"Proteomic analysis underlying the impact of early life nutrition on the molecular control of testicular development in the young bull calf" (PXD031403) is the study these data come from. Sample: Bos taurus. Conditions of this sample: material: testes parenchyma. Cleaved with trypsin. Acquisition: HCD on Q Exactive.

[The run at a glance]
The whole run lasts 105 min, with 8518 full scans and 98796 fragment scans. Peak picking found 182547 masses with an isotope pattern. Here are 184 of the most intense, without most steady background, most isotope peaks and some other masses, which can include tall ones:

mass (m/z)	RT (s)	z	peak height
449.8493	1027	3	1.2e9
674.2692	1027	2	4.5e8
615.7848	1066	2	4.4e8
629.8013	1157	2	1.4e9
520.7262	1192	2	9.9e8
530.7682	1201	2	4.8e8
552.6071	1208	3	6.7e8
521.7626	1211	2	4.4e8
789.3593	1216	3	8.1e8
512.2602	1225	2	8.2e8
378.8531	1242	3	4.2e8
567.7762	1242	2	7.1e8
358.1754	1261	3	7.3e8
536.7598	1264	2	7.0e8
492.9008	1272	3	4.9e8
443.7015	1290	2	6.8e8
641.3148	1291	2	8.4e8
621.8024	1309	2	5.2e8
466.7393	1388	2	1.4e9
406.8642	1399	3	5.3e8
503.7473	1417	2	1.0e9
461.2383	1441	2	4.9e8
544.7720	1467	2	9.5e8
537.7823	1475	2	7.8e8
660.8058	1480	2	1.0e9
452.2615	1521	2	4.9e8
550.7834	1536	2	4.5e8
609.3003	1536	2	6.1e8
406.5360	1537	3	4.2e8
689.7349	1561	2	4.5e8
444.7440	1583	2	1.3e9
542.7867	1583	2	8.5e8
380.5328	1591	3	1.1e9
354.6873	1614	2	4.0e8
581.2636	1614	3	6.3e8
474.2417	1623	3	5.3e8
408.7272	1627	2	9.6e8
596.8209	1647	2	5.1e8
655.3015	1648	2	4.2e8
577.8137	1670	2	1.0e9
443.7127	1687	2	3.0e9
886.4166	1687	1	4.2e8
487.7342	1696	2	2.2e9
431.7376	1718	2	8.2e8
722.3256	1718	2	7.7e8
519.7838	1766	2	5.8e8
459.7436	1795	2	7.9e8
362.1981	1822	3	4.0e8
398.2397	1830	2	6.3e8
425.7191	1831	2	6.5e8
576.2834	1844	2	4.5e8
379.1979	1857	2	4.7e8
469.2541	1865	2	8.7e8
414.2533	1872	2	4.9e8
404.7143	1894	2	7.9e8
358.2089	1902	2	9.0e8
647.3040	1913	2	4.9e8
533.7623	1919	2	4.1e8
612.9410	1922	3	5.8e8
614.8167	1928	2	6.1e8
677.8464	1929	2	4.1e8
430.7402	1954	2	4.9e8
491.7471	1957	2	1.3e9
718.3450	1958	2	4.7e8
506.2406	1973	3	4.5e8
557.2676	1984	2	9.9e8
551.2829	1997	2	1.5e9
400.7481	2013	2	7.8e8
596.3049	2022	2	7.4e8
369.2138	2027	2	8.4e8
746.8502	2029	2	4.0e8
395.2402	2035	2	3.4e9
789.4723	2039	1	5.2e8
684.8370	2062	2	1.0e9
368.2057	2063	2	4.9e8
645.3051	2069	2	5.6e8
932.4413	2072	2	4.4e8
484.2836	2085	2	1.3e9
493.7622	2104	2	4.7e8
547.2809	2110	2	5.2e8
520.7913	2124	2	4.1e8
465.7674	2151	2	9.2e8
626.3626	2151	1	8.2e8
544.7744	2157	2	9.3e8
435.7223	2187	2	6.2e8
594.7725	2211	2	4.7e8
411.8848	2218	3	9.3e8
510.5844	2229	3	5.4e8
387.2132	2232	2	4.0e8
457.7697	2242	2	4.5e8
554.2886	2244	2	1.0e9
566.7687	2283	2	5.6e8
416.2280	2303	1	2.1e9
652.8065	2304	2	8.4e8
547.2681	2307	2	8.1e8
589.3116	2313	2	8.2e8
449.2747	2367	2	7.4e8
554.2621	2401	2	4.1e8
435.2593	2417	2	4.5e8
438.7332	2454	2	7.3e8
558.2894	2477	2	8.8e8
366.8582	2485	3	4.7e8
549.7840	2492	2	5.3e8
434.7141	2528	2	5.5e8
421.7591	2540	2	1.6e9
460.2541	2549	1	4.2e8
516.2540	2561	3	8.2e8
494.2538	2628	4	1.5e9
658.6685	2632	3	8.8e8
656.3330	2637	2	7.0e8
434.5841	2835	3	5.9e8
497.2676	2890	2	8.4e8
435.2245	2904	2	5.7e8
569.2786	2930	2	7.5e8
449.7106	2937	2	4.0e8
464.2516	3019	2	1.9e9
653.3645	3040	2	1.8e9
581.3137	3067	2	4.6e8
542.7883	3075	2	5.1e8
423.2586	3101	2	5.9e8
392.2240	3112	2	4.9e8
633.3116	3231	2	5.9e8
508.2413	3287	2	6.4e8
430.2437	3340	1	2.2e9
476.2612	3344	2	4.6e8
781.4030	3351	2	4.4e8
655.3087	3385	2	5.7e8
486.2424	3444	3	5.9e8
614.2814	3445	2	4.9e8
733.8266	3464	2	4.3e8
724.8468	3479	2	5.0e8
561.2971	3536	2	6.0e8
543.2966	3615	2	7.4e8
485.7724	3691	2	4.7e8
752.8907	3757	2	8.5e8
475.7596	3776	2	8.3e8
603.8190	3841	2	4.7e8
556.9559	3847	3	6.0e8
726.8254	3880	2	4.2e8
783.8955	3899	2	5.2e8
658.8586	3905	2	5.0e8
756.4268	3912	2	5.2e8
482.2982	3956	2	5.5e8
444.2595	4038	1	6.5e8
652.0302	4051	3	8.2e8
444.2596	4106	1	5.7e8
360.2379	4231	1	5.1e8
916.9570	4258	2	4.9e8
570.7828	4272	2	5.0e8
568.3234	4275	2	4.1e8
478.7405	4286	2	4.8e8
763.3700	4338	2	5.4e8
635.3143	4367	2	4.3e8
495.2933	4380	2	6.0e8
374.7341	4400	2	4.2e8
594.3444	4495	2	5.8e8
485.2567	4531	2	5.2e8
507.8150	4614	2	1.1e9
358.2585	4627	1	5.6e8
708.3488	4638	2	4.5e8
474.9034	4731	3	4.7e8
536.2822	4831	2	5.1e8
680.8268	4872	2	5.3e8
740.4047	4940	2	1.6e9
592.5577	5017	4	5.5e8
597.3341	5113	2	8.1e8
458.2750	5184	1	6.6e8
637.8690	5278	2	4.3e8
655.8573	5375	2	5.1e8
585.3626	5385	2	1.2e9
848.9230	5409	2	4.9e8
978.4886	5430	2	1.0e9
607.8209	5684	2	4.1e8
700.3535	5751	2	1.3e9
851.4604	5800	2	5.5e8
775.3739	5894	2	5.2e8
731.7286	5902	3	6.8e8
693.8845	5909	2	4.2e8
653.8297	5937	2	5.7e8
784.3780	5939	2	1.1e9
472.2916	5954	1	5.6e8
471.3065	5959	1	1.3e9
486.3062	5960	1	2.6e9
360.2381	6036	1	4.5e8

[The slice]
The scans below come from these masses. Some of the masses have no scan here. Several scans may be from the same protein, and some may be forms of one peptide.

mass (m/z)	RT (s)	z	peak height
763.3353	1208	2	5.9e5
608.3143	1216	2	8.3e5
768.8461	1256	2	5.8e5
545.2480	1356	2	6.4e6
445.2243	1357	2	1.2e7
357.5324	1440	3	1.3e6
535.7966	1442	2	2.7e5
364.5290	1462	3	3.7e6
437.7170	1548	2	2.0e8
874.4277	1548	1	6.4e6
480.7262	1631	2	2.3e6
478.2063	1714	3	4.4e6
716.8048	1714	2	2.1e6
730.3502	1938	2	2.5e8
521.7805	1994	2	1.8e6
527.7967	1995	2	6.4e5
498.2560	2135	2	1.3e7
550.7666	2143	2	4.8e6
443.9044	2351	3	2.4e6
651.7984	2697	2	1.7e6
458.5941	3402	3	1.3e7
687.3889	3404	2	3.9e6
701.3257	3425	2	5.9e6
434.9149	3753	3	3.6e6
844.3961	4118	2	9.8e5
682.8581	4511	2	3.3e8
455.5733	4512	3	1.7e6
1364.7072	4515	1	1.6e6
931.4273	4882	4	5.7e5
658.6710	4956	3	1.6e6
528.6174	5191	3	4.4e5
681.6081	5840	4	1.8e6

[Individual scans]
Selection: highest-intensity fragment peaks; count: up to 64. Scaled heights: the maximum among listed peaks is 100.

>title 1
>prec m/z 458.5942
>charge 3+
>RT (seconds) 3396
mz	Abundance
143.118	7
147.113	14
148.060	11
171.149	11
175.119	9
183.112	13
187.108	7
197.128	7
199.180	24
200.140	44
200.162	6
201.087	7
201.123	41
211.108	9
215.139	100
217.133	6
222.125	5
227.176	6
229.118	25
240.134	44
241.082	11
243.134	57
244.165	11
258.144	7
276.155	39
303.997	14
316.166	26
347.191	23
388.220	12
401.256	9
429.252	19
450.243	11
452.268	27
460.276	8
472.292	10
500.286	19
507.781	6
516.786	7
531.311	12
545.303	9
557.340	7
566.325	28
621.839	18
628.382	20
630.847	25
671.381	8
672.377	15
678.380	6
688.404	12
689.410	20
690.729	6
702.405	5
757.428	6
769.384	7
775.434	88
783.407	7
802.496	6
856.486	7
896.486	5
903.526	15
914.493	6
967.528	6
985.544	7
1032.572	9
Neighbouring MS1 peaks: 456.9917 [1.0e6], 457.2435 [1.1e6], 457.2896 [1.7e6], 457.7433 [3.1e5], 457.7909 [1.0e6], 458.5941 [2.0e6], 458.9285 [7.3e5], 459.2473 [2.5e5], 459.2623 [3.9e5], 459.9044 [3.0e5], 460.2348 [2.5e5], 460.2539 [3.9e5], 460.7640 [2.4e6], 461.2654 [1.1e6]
Rank 1: IEVEKPFAIAKE
How sure: confident
Interpreted peaks: 148.060 (y1); 200.140 (int AK); 201.123 (int EV-CO); 211.108 (int EV-H2O); 215.139 (a2); 222.125 (y4-NH3^2+); 229.118 (int EV); 243.134 (b2); 258.144 (y2-H2O); 276.155 (y2); 316.166 (int PFA); 347.191 (y3); 388.220 (y7^2+); 429.252 (int PFAI); 452.268 (y8^2+); 460.276 (y4); 500.286 (int PFAIA); 507.781 (y9-H2O^2+); 516.786 (y9^2+); 531.311 (y5); 566.325 (y10^2+); 621.839 (y11-H2O^2+); 628.382 (int PFAIAK); 630.847 (y11^2+); 678.380 (y6); 757.428 (y7-H2O); 775.434 (y7); 896.486 (b8-H2O); 903.526 (y8); 914.493 (b8); 1032.572 (y9)

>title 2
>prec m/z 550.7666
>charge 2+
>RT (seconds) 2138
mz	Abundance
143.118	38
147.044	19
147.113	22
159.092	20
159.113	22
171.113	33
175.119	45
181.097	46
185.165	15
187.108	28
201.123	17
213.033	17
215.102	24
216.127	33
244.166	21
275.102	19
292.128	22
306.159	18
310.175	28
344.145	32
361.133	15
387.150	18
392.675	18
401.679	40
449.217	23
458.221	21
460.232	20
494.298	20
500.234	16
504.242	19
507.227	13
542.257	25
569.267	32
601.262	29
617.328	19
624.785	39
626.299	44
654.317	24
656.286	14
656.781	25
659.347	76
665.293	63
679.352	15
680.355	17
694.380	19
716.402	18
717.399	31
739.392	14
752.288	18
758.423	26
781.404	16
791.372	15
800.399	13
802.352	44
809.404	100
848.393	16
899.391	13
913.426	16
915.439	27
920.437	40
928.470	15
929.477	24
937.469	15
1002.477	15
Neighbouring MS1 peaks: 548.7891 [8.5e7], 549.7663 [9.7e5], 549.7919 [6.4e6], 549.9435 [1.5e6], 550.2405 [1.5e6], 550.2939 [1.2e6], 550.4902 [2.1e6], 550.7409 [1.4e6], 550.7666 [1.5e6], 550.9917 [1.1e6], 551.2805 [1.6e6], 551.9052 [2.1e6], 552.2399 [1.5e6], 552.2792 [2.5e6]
Rank 1: YQDAEALYK
How sure: confident
Interpreted peaks: 147.113 (y1); 275.102 (b2-NH3); 292.128 (b2); 310.175 (y2); 387.150 (int DAEA); 460.232 (y8-H2O^2+); 494.298 (y4); 542.257 (p-NH3^2+); 694.380 (y6); 791.372 (b7); 809.404 (y7); 920.437 (y8-NH3); 937.469 (y8)

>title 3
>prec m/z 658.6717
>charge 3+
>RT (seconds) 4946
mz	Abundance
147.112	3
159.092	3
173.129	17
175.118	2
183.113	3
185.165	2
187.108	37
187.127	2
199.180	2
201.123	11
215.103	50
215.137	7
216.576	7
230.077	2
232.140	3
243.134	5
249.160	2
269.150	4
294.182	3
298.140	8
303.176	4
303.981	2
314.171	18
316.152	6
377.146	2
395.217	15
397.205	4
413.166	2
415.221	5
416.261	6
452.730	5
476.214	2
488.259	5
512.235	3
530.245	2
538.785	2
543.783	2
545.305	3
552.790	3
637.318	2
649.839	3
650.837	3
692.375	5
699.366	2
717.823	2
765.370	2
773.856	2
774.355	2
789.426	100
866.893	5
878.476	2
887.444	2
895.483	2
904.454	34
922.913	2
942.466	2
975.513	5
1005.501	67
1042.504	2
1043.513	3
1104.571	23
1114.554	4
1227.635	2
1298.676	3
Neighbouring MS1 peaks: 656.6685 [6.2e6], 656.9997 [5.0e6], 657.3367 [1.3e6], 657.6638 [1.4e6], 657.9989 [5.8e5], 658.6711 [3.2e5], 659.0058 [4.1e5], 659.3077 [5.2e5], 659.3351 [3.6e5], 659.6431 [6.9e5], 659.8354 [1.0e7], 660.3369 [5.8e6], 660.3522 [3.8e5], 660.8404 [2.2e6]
Rank 1: TVDNFVALATGEK[+57.0215]GFGYK
How sure: doubtful
Interpreted peaks: 147.112 (y1); 173.129 (a2); 183.113 (b2-H2O); 201.123 (b2); 298.140 (b3-H2O); 316.152 (b3); 413.166 (b4-NH3); 649.839 (y12^2+); 699.366 (y13^2+); 887.444 (y16^2+); 942.466 (y8); 1043.513 (y9); 1114.554 (y10); 1227.635 (y11); 1298.676 (y12)

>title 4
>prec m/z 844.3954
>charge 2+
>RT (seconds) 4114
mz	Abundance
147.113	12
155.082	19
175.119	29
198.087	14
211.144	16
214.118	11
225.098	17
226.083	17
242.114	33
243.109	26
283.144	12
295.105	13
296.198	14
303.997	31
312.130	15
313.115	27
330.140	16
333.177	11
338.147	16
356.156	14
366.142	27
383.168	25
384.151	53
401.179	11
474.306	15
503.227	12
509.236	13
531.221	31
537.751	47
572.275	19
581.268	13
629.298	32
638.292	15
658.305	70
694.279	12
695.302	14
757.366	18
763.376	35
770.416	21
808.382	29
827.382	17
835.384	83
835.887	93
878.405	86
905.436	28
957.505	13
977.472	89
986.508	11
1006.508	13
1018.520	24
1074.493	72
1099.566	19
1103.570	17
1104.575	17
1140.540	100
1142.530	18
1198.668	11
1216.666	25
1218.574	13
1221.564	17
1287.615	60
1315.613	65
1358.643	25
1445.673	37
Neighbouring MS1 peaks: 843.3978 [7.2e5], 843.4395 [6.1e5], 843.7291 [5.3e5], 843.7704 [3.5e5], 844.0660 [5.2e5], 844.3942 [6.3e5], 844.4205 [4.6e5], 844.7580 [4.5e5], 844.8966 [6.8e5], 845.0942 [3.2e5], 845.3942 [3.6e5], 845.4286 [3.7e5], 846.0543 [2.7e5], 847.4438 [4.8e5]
Rank 1: QNSAFYVDC[+57.0215]ESLVR
How sure: confident
Interpreted peaks: 175.119 (y1); 225.098 (b2-H2O); 226.083 (b2-NH3); 243.109 (b2); 312.130 (b3-H2O); 313.115 (b3-NH3); 330.140 (b3); 383.168 (b4-H2O); 384.151 (b4-NH3); 401.179 (b4); 474.306 (y4); 531.221 (b5-NH3); 694.279 (b6-NH3); 763.376 (y6); 835.384 (p-H2O^2+); 835.887 (p-NH3^2+); 878.405 (y7); 977.472 (y8); 1140.540 (y9); 1287.615 (y10); 1358.643 (y11); 1445.673 (y12)

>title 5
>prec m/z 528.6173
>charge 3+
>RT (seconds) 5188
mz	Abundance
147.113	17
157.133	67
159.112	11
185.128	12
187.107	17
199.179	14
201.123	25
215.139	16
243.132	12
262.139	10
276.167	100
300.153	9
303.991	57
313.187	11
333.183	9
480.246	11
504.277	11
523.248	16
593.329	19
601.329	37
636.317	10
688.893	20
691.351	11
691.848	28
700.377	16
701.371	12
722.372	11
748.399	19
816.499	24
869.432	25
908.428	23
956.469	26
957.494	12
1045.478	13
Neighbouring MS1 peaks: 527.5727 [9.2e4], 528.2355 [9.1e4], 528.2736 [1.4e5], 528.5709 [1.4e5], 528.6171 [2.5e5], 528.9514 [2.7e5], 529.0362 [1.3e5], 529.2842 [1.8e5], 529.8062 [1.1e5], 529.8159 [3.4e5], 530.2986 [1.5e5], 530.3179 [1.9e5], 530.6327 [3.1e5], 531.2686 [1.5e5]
Rank 1: ALQLLHC[+57.0215]FPLDTR
How sure: confident
Interpreted peaks: 157.133 (a2); 185.128 (b2); 276.167 (y2); 313.187 (b3); 504.277 (y4); 523.248 (y8^2+); 601.329 (y5); 691.351 (y11-H2O^2+); 691.848 (y11-NH3^2+); 748.399 (y6); 908.428 (y7); 1045.478 (y8)

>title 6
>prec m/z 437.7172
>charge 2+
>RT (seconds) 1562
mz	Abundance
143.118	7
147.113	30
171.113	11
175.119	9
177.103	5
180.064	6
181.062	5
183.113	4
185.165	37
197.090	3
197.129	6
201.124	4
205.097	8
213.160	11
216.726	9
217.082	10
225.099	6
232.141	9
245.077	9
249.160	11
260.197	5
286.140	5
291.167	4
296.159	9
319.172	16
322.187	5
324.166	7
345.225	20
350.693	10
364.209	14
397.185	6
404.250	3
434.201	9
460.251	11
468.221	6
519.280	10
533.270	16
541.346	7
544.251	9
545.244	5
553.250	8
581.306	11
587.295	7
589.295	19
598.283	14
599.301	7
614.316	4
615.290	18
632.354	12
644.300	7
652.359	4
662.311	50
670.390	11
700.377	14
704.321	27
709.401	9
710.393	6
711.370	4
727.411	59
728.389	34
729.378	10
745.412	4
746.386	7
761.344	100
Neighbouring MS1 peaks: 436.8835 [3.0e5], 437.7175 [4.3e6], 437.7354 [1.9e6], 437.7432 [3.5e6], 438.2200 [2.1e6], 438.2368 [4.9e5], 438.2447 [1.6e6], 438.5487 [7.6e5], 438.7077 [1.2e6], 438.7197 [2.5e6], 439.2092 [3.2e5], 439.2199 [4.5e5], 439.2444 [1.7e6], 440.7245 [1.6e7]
Rank 1: IGDEDIGR
How sure: confident
Interpreted peaks: 143.118 (a2); 171.113 (b2); 175.119 (y1); 232.141 (y2); 286.140 (b3); 345.225 (y3); 460.251 (y4); 589.295 (y5); 704.321 (y6); 761.344 (y7)
Probable co-eluting peptide: LVEVDSGR, charge 2, m/z 437.73; its peaks: 213.160 (b2); 319.172 (y3); 434.201 (y4); 533.270 (y5); 662.311 (y6)

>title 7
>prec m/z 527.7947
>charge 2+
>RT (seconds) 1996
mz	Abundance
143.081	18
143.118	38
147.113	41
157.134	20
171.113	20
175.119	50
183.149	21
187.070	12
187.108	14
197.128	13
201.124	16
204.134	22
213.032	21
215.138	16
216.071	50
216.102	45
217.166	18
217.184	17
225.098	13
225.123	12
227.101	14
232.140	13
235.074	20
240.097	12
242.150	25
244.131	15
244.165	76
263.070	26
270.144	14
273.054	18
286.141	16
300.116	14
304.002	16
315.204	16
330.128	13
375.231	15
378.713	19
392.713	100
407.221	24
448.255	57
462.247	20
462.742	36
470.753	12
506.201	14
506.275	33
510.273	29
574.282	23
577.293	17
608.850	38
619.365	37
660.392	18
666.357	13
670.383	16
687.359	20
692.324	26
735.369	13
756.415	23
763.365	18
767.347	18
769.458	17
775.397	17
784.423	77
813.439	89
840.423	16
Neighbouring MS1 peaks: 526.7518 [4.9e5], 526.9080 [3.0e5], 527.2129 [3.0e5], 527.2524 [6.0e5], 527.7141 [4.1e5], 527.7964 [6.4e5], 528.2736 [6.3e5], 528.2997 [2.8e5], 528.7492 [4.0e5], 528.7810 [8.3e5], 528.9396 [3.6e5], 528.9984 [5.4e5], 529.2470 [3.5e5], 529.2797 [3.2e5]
Rank 1: LQGHLMTVR
How sure: confident
Interpreted peaks: 175.119 (y1); 225.123 (b2-NH3); 242.150 (b2); 375.231 (y3); 378.713 (y6^2+); 407.221 (y7^2+); 462.247 (y8-H2O^2+); 462.742 (y8-NH3^2+); 506.275 (y4); 619.365 (y5); 756.415 (y6); 813.439 (y7)

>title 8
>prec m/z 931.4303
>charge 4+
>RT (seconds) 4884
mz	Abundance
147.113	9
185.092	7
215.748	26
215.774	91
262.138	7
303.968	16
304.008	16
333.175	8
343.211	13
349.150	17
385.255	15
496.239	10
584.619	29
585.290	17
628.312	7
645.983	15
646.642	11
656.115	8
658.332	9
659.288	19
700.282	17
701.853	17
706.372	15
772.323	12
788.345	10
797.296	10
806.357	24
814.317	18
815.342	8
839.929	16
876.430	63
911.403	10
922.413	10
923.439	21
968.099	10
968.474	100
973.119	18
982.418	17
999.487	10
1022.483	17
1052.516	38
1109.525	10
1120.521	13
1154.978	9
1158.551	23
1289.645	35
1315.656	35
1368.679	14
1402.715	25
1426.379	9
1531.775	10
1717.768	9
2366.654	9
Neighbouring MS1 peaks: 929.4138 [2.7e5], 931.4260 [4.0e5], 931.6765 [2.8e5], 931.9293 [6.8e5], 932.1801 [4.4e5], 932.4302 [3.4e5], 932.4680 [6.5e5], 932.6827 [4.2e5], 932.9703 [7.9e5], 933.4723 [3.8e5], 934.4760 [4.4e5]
Rank 1: DSLDDLFPSEEEQNPAPSPGGGDVAAQHGGYEIPAR
How sure: fairly confident
Interpreted peaks: 343.211 (y3); 584.619 (y18^3+); 645.983 (y20^3+); 659.288 (b6); 700.282 (int PSEEEQ); 788.345 (b7-H2O); 806.357 (b7); 876.430 (y18^2+); 968.474 (y20^2+); 973.119 (y29^3+); 999.487 (y9); 1052.516 (y22^2+); 1109.525 (y23^2+)

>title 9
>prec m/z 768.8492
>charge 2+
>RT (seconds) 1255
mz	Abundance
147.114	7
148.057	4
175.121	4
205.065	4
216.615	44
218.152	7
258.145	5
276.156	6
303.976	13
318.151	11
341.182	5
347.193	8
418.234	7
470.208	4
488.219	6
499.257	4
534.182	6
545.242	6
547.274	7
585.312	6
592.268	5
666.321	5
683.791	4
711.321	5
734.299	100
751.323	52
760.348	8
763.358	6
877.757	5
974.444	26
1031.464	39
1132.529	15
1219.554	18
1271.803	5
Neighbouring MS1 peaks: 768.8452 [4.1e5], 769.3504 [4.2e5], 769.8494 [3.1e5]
Rank 1: LGM[+15.9949]STGPNSEEAAEK
How sure: confident
Interpreted peaks: 147.114 (y1); 258.145 (y2-H2O); 276.156 (y2); 318.151 (b3); 341.182 (b4-CH4SO); 347.193 (y3); 418.234 (y4); 488.219 (b5-H2O); 499.257 (b6-CH4SO); 545.242 (b6-H2O); 547.274 (y5); 683.791 (y13^2+); 760.348 (p-NH3^2+); 763.358 (y7); 974.444 (y9); 1031.464 (y10); 1132.529 (y11); 1219.554 (y12)

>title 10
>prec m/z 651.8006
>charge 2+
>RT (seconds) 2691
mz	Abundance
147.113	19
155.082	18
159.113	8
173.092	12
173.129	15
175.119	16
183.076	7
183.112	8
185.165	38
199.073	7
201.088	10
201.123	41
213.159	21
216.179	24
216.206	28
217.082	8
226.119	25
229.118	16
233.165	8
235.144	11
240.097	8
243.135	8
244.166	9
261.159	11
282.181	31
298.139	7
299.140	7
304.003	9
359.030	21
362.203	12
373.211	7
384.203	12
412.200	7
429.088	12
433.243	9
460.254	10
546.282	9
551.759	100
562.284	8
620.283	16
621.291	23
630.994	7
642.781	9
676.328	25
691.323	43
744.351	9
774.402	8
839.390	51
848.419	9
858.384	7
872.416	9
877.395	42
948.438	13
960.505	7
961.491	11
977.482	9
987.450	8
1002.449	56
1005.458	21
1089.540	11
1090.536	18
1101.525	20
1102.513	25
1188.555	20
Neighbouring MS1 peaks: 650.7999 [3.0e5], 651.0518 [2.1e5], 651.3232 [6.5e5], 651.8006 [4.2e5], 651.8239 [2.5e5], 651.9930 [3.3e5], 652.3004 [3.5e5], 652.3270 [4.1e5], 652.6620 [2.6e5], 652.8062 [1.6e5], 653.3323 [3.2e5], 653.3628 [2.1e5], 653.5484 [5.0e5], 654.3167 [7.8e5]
Rank 1: EAPGAWAC[+57.0215]GVER
How sure: confident
Interpreted peaks: 173.092 (a2); 175.119 (y1); 183.076 (b2-H2O); 201.088 (b2); 226.119 (int APG); 298.139 (b3); 412.200 (int PGAW); 460.254 (y4); 551.759 (y10^2+); 620.283 (y5); 691.323 (y6); 877.395 (y7); 948.438 (y8); 987.450 (y9-H2O); 1005.458 (y9); 1102.513 (y10)
Probable co-eluting peptide: ISVYYNEATGGK, charge 2, m/z 651.32; its peaks: 147.113 (y1); 201.123 (b2); 362.203 (y4); 433.243 (y5); 562.284 (y6); 676.328 (y7); 839.390 (y8); 1002.449 (y9); 1101.525 (y10); 1188.555 (y11)

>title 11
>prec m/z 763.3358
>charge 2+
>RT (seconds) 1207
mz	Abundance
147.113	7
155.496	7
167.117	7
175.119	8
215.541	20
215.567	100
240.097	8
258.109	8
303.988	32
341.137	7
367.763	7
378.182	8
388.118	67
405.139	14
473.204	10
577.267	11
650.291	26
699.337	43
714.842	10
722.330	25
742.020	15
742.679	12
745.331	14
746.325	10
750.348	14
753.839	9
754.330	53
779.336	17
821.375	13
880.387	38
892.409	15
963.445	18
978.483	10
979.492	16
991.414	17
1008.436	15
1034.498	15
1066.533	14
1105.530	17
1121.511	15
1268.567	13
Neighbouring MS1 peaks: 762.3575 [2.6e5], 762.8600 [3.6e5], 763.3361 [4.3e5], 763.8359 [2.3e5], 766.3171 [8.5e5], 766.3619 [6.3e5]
Rank 1: QEM[+15.9949]LQTEGSQC[+57.0215]AK
How sure: confident
Interpreted peaks: 147.113 (y1); 240.097 (b2-H2O); 258.109 (b2); 378.182 (y3); 388.118 (b3-NH3); 405.139 (b3); 650.291 (y6); 754.330 (p-H2O^2+); 779.336 (y7); 880.387 (y8); 991.414 (y9-NH3); 1008.436 (y9); 1121.511 (y10); 1268.567 (y11)

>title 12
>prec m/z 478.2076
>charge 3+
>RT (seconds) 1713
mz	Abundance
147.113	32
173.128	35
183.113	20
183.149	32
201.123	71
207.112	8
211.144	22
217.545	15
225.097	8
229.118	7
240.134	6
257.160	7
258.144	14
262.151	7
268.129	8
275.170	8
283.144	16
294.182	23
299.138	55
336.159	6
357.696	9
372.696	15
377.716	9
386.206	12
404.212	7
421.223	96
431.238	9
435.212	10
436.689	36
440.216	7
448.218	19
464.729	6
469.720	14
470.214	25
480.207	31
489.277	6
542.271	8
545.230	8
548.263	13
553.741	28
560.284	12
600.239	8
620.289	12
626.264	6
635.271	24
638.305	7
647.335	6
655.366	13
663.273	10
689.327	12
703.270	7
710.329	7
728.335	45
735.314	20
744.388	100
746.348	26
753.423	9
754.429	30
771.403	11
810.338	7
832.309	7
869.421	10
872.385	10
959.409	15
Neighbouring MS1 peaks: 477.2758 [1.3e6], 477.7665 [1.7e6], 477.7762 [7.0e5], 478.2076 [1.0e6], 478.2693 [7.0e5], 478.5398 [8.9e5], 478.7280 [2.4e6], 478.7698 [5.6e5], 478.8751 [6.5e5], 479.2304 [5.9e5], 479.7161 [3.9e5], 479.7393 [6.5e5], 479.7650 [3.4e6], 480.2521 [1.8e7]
Rank 1: YYFSHDTDEQK
How sure: confident
Interpreted peaks: 147.113 (y1); 257.160 (y2-H2O); 258.144 (y2-NH3); 275.170 (y2); 299.138 (a2); 386.206 (y3-H2O); 404.212 (y3); 436.689 (y7^2+); 480.207 (y8^2+); 545.230 (y9-NH3^2+); 553.741 (y9^2+); 620.289 (y5); 626.264 (y10-H2O^2+); 635.271 (y10^2+); 735.314 (y6); 872.385 (y7); 959.409 (y8)

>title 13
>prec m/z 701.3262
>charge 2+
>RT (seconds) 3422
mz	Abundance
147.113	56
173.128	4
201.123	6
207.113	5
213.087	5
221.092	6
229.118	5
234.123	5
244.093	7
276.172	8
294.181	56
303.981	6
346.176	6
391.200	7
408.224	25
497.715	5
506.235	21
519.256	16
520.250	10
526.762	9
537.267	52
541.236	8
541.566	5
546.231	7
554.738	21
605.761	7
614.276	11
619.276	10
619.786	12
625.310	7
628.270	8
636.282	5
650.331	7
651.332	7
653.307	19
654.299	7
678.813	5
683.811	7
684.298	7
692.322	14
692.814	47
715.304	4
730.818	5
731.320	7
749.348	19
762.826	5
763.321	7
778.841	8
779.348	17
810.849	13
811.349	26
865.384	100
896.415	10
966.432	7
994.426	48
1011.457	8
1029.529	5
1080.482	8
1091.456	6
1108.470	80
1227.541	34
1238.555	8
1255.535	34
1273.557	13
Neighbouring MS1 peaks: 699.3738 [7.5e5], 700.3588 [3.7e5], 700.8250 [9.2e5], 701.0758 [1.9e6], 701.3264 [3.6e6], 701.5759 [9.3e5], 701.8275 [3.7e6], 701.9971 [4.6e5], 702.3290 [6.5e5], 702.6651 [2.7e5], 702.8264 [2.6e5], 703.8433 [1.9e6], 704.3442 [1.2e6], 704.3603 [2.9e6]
Rank 1: YGERFPDENFK
How sure: confident
Interpreted peaks: 147.113 (y1); 213.087 (int PD); 221.092 (b2); 244.093 (int EN); 276.172 (y2-H2O); 294.181 (y2); 391.200 (y3-NH3); 408.224 (y3); 497.715 (b8^2+); 506.235 (b4); 519.256 (y4-H2O); 526.762 (y8^2+); 537.267 (y4); 554.738 (b9^2+); 625.310 (a5); 628.270 (b10^2+); 636.282 (b5-NH3); 653.307 (b5); 692.322 (p-H2O^2+); 692.814 (p-NH3^2+); 749.348 (y6); 865.384 (b7); 896.415 (y7); 966.432 (a8); 994.426 (b8); 1080.482 (a9); 1108.470 (b9); 1227.541 (a10); 1255.535 (b10)

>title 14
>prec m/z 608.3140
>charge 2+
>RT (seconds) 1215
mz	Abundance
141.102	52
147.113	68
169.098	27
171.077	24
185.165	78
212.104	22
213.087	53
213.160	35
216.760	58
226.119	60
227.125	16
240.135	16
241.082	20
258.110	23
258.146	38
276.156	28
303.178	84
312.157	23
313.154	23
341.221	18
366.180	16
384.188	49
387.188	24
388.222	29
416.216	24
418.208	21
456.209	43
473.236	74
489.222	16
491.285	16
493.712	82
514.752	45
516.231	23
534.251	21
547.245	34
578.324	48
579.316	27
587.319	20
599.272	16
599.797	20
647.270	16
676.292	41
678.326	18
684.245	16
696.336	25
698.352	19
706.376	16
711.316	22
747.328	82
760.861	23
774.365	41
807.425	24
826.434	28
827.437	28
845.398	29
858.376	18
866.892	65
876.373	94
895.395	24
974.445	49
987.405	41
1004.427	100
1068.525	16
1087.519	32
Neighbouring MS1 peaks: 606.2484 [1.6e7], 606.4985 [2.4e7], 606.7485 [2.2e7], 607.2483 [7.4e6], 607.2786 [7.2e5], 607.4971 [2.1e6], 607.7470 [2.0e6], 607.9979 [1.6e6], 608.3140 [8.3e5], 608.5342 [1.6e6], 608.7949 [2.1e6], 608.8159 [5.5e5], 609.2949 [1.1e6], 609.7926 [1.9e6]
Rank 1: KIEAPEANTDK
How sure: fairly confident
Interpreted peaks: 147.113 (y1); 599.797 (p-NH3^2+); 774.365 (y7); 845.398 (y8); 974.445 (y9); 1087.519 (y10)
Probable co-eluting peptide: LVQEAEEDQR, charge 2, m/z 608.79; its peaks: 213.160 (b2); 303.178 (y2); 341.221 (b3); 418.208 (y3); 547.245 (y4); 676.292 (y5); 747.328 (y6); 876.373 (y7); 1004.427 (y8)

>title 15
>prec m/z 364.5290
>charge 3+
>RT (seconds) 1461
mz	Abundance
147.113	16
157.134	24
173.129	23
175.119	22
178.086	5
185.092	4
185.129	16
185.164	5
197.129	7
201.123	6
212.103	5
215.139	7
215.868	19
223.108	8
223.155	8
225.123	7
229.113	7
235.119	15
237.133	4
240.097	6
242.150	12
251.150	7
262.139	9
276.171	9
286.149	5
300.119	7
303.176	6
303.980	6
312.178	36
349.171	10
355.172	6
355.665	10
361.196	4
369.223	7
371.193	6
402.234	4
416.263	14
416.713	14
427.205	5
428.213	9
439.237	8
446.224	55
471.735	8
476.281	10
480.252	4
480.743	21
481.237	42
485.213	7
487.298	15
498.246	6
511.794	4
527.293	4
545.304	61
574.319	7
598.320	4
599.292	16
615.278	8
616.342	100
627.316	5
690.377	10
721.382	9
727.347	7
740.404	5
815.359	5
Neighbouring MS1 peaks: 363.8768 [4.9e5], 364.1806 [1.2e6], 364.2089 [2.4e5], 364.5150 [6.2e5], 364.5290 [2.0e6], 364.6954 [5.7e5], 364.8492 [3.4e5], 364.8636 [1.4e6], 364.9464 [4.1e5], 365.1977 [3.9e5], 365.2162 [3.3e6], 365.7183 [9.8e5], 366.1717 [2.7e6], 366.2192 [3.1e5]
Rank 1: IQEFKPSDK
How sure: confident
Interpreted peaks: 147.113 (y1); 225.123 (b2-NH3); 242.150 (b2); 262.139 (y2); 300.119 (int PSD); 349.171 (y3); 361.196 (y6^2+); 371.193 (b3); 416.713 (y7-H2O^2+); 428.213 (y4-H2O); 446.224 (y4); 480.743 (y8-H2O^2+); 481.237 (y8-NH3^2+); 574.319 (y5); 721.382 (y6)

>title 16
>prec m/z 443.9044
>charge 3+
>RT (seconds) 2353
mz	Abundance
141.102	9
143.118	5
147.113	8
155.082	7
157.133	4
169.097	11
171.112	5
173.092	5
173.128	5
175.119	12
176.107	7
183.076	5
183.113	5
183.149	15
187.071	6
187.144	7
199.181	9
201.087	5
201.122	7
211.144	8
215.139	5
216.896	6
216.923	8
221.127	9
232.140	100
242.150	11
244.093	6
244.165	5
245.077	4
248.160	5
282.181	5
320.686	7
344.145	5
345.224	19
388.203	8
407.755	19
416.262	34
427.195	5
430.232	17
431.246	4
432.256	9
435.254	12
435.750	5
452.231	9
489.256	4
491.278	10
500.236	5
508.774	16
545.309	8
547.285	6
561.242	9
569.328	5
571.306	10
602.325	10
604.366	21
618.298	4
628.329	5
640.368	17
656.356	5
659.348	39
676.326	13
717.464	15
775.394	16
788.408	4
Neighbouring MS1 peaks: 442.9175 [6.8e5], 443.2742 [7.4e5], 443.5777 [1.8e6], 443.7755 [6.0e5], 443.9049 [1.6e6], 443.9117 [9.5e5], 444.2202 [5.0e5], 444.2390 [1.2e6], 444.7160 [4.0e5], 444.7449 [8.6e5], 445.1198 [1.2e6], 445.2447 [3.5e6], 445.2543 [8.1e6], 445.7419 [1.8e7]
Rank 1: EALLQVEDERK
How sure: fairly confident
Interpreted peaks: 147.113 (y1); 173.092 (a2); 183.076 (b2-H2O); 201.087 (b2); 388.203 (y6^2+); 432.256 (y3); 452.231 (y7^2+); 508.774 (y8^2+); 547.285 (y4); 676.326 (y5); 775.394 (y6)
Probable co-eluting peptide: VKVDEVGGEALGR, charge 3, m/z 443.58; its peaks: 175.119 (y1); 232.140 (y2); 345.224 (y3); 416.262 (y4); 545.309 (y5); 571.306 (b5); 602.325 (y6); 659.348 (y7)

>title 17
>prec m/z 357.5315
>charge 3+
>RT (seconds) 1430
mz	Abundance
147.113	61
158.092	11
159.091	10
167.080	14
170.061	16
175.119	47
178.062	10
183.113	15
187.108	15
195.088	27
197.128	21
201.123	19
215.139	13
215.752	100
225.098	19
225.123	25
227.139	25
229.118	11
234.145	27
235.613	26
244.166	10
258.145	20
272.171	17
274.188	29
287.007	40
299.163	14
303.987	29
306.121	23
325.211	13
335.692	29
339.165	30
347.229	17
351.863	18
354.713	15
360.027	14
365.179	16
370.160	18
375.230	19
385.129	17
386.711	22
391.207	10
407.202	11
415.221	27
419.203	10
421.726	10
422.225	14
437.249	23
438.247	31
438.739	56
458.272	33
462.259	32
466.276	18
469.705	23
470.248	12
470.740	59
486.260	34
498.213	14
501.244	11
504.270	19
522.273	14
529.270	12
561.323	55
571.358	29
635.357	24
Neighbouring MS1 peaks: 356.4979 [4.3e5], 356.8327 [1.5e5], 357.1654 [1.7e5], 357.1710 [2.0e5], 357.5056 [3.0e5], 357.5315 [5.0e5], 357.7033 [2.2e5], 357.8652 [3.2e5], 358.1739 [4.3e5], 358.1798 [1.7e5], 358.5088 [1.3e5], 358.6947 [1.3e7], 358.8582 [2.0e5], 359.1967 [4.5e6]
Compared with scan 7, this peptide measures about 16.00 Da heavier. The peaks in common include that scan's y1 and y3. Shifted by that mass, divided by the ion's charge: scan 7's y4 to 522.273, y5 to 635.357, y6^2+ to 386.711, y7^2+ to 415.221.
Rank 1: LQGHLM[+15.9949]TVR
How sure: confident
Interpreted peaks: 158.092 (y1-NH3); 175.119 (y1); 225.123 (b2-NH3); 258.145 (y6^3+); 274.188 (y2); 354.713 (y6-CH4SO^2+); 375.230 (y3); 386.711 (y6^2+); 415.221 (y7^2+); 419.203 (b4-NH3); 458.272 (y4-CH4SO); 470.248 (y8-H2O^2+); 470.740 (y8-NH3^2+); 522.273 (y4); 571.358 (y5-CH4SO); 635.357 (y5)

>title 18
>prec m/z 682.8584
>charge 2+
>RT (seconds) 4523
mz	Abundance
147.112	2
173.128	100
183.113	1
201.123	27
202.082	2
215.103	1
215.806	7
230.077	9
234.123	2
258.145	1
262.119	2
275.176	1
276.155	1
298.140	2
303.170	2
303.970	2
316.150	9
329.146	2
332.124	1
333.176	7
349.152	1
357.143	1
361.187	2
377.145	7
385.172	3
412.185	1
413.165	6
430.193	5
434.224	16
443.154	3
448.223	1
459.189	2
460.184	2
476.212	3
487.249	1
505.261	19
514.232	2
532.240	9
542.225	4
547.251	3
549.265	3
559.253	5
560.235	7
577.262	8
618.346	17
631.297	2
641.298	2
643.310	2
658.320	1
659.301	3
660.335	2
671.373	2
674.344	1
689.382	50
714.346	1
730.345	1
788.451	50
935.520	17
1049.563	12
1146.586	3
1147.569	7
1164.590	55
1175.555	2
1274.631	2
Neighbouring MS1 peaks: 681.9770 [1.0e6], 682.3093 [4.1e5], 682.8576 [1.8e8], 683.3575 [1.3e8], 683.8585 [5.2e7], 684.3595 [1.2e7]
Rank 1: TVDNFVALATGEK
How sure: confident
Interpreted peaks: 147.112 (y1); 173.128 (a2); 183.113 (b2-H2O); 201.123 (b2); 202.082 (int DN-CO); 215.103 (int VD); 230.077 (int DN); 234.123 (int NF-CO); 258.145 (y2-H2O); 262.119 (int NF); 276.155 (y2); 298.140 (b3-H2O); 316.150 (b3); 329.146 (int VDN); 333.176 (y3); 361.187 (int NFV); 377.145 (int DNF); 412.185 (b4-H2O); 413.165 (b4-NH3); 430.193 (b4); 434.224 (y4); 476.212 (int VDNF); 487.249 (y5-H2O); 505.261 (y5); 549.265 (a5); 559.253 (b5-H2O); 560.235 (b5-NH3); 577.262 (b5); 618.346 (y6); 658.320 (b6-H2O); 659.301 (b6-NH3); 671.373 (y7-H2O); 674.344 (p-NH3^2+); 689.382 (y7); 730.345 (b7-NH3); 788.451 (y8); 935.520 (y9); 1049.563 (y10); 1146.586 (y11-H2O); 1147.569 (y11-NH3); 1164.590 (y11)

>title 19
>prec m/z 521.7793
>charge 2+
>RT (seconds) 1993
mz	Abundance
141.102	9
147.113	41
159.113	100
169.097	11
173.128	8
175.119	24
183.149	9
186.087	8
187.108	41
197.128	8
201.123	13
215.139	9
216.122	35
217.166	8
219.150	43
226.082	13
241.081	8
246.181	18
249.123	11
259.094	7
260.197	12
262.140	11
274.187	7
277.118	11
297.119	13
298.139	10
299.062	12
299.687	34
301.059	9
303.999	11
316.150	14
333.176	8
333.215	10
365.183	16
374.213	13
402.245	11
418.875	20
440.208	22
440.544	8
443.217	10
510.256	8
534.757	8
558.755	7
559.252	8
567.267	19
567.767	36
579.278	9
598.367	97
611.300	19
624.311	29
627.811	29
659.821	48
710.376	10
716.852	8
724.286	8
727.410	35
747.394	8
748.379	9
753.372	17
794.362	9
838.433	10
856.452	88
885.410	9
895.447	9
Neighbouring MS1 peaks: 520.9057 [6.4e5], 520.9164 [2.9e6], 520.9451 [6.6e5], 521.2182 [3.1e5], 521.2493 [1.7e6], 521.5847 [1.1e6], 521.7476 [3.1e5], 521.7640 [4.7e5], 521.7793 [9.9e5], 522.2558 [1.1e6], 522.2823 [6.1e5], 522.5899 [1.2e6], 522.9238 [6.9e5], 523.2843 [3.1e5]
Rank 1: SVEEPVQVR
How sure: confident
Interpreted peaks: 159.113 (a2); 169.097 (b2-H2O); 175.119 (y1); 187.108 (b2); 197.128 (int PV); 241.081 (int EE-H2O); 259.094 (int EE); 274.187 (y2); 298.139 (b3-H2O); 299.687 (y5^2+); 316.150 (b3); 402.245 (y3); 598.367 (y5); 710.376 (y6-NH3); 727.410 (y6); 856.452 (y7)

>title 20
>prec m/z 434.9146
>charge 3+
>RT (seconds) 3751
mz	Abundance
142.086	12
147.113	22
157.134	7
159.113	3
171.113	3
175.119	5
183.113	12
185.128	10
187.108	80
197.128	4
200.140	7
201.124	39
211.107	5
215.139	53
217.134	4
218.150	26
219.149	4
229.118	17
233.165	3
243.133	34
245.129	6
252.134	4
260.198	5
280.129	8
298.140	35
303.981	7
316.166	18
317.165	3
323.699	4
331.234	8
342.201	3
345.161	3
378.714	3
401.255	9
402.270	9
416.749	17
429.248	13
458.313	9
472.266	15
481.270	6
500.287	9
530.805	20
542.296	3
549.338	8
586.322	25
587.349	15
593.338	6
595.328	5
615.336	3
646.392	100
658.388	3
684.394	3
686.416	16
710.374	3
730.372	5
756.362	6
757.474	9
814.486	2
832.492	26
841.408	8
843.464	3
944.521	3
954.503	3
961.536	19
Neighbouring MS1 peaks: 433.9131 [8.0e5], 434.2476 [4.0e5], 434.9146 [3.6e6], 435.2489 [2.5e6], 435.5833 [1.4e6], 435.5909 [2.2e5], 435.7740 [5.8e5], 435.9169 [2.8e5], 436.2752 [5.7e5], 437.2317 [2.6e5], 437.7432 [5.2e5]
Compared with scan 1, this peptide measures about 71.04 Da lighter. Recurring here: scan 1's b2. Shifted by that mass, divided by the ion's charge: scan 1's y8 to 832.492 (y7 here), y8^2+ to 416.749 (y7^2+ here), y9 to 961.536 (y8 here), y9^2+ to 481.270 (y8^2+ here), y10^2+ to 530.805 (y9^2+ here).
Rank 1: IEVEK[+58.0055]PFAIAK
How sure: leaning
Interpreted peaks: 147.113 (y1); 157.134 (int AI-CO); 185.128 (int AI); 200.140 (y2-H2O); 201.124 (y2-NH3); 211.107 (int EV-H2O); 215.139 (a2); 217.134 (int PF-CO); 218.150 (y2); 229.118 (int EV); 243.133 (b2); 245.129 (int PF); 316.166 (int PFA); 323.699 (y6^2+); 331.234 (y3); 342.201 (b3); 402.270 (y4); 416.749 (y7^2+); 429.248 (int PFAI); 472.266 (y8-H2O^2+); 481.270 (y8^2+); 500.287 (int PFAIA); 530.805 (y9^2+); 549.338 (y5); 586.322 (y10-H2O^2+); 595.328 (y10^2+); 646.392 (y6); 832.492 (y7); 961.536 (y8)

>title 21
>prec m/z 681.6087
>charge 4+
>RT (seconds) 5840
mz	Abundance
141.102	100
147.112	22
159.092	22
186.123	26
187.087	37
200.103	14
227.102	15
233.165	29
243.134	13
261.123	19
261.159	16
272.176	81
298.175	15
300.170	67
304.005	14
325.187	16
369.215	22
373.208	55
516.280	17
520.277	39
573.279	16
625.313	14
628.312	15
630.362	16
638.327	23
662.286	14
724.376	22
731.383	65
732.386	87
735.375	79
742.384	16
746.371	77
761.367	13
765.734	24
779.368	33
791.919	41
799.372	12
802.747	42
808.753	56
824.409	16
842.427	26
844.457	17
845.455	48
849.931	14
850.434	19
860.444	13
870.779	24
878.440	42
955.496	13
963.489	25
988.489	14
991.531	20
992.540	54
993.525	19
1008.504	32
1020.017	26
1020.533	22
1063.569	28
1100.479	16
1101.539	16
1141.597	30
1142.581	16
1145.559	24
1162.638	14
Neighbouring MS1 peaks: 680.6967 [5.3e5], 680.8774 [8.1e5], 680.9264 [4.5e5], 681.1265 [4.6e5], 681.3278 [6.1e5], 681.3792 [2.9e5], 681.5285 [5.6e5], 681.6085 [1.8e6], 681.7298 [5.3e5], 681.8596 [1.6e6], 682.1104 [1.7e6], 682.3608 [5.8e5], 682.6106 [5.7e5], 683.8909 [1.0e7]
Rank 1: LWEAGKLDLDIPVQHYVPEFPEK
How sure: confident
Interpreted peaks: 147.112 (y1); 159.092 (immonium W); 186.123 (int GK); 227.102 (int PE); 272.176 (a2); 300.170 (b2); 325.187 (int PVQ); 373.208 (y3); 520.277 (y4); 573.279 (y9^2+); 625.313 (int PVQHY); 628.312 (y10-H2O^2+); 724.376 (int PVQHYV); 735.375 (y12^2+); 746.371 (y6); 765.734 (y20^3+); 791.919 (y13^2+); 808.753 (y21^3+); 870.779 (y22^3+); 963.489 (y16^2+); 1008.504 (y8); 1020.017 (y17^2+); 1141.597 (b10); 1145.559 (y9)

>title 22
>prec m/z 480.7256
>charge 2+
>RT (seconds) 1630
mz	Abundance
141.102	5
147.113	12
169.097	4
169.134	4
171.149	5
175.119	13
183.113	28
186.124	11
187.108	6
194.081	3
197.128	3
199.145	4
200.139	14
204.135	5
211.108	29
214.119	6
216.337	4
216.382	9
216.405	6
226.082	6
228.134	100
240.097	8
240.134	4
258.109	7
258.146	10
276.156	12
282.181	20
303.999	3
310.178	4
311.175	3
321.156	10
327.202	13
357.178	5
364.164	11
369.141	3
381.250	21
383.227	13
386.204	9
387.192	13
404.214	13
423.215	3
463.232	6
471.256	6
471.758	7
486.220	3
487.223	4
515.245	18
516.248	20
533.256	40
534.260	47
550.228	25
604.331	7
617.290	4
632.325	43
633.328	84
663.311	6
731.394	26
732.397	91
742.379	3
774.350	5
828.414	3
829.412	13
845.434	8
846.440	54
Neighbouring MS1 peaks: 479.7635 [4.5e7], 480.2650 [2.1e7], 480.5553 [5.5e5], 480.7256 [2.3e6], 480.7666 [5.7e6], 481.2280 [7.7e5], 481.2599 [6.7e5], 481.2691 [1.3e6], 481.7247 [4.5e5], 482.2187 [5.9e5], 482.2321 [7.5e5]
Rank 1: DVT[-18.0106]IADC[+57.0215]GK
How sure: doubtful
Not ruled out: D[-18.0106]VTIADC[+57.0215]GK, doubtful
Too few site-determining ions to place the modification firmly.
Interpreted peaks for the leading candidate: 147.113 (y1); 186.124 (y2-H2O); 187.108 (a2); 204.135 (y2); 240.097 (y4^2+); 364.164 (y3); 423.215 (y8^2+); 550.228 (y5); 663.311 (y6); 845.434 (y8)

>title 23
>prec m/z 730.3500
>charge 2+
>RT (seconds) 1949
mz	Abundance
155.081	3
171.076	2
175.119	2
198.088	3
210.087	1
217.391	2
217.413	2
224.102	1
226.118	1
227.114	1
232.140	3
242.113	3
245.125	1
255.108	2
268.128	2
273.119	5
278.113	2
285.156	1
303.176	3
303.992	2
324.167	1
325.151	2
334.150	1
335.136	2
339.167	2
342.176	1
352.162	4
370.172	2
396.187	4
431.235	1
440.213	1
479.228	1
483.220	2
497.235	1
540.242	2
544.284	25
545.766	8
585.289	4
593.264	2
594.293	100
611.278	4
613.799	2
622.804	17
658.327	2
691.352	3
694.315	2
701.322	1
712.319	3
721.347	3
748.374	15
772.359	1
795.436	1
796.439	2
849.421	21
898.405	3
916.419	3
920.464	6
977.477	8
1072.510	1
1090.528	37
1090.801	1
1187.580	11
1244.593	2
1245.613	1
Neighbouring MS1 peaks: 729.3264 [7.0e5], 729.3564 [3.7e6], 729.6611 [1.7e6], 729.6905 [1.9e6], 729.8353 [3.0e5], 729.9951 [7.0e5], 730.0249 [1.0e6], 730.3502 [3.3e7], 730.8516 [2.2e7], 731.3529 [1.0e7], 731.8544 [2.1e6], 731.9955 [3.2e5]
Rank 1: not identified

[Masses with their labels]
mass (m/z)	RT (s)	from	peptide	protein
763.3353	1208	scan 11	QEM[+15.9949]LQTEGSQC[+57.0215]AK	ATP6V1H
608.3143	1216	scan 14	KIEAPEANTDK	ZC3H11A
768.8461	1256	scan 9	LGM[+15.9949]STGPNSEEAAEK	ZC3H11A
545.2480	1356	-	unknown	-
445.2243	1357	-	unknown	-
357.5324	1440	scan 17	LQGHLM[+15.9949]TVR	Thrombomodulin (A0A3Q1MBI9)
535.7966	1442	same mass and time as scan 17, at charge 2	LQGHLM[+15.9949]TVR	Thrombomodulin (A0A3Q1MBI9)
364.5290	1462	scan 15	IQEFKPSDK	UBA6
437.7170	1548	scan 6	IGDEDIGR	PPIB
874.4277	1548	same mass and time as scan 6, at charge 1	IGDEDIGR	PPIB
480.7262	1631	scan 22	DVT[-18.0106]IADC[+57.0215]GK (only a guess)	PPIB, if the peptide is right
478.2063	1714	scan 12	YYFSHDTDEQK	UBA6
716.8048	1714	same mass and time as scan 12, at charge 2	YYFSHDTDEQK	UBA6
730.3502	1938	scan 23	unknown	-
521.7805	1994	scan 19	SVEEPVQVR	KLC2
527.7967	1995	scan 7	LQGHLMTVR	Thrombomodulin (A0A3Q1MBI9)
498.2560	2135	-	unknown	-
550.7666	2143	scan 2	YQDAEALYK	KLC2
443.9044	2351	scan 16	EALLQVEDERK	MYH11
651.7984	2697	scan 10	EAPGAWAC[+57.0215]GVER	Thrombomodulin (A0A3Q1MBI9)
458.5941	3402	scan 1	IEVEKPFAIAKE	PPIB
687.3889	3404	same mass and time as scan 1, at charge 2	IEVEKPFAIAKE	PPIB
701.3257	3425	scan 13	YGERFPDENFK	PPIB
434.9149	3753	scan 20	IEVEK[+58.0055]PFAIAK (uncertain)	PPIB, if the peptide is right
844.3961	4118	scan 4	QNSAFYVDC[+57.0215]ESLVR	AVEN
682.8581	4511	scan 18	TVDNFVALATGEK	PPIB
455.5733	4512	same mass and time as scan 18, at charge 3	TVDNFVALATGEK	PPIB
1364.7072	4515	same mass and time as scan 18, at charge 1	TVDNFVALATGEK	PPIB
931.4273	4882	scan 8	DSLDDLFPSEEEQNPAPSPGGGDVAAQHGGYEIPAR	KLC2
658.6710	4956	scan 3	TVDNFVALATGEK[+57.0215]GFGYK (only a guess)	PPIB, if the peptide is right
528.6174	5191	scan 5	ALQLLHC[+57.0215]FPLDTR	UBA6
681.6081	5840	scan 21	LWEAGKLDLDIPVQHYVPEFPEK	LACTB

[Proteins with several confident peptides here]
- Scans 1, 6, 13 and 18: 4 peptides of Peptidyl-prolyl cis-trans isomerase B (PPIB, P80311). These scans cover residues 52-59, 72-84, 119-129 and 205-216 of its 216 residues. Scans 3, 20 and 22 may belong here too.
- Scans 2, 8 and 19: 3 peptides of Kinesin light chain (KLC2, A0AAA9S260). These scans cover residues 162-197, 382-390 and 589-597 of its 645 residues.
- Scans 5, 12 and 15: 3 peptides of Ubiquitin-like modifier-activating enzyme 6 (UBA6, A4FV03). These scans cover residues 715-727, 792-800 and 1045-1055 of its 1057 residues.
- Scans 7, 10 and 17: 2 peptides of Thrombomodulin (A0A3Q1MBI9). These scans cover residues 55-63 and 236-247 of its 586 residues.
- Scans 9 and 14: 2 peptides of ZC3H11A protein (ZC3H11A, A5PKI2). These scans cover residues 310-320 and 335-349 of its 816 residues.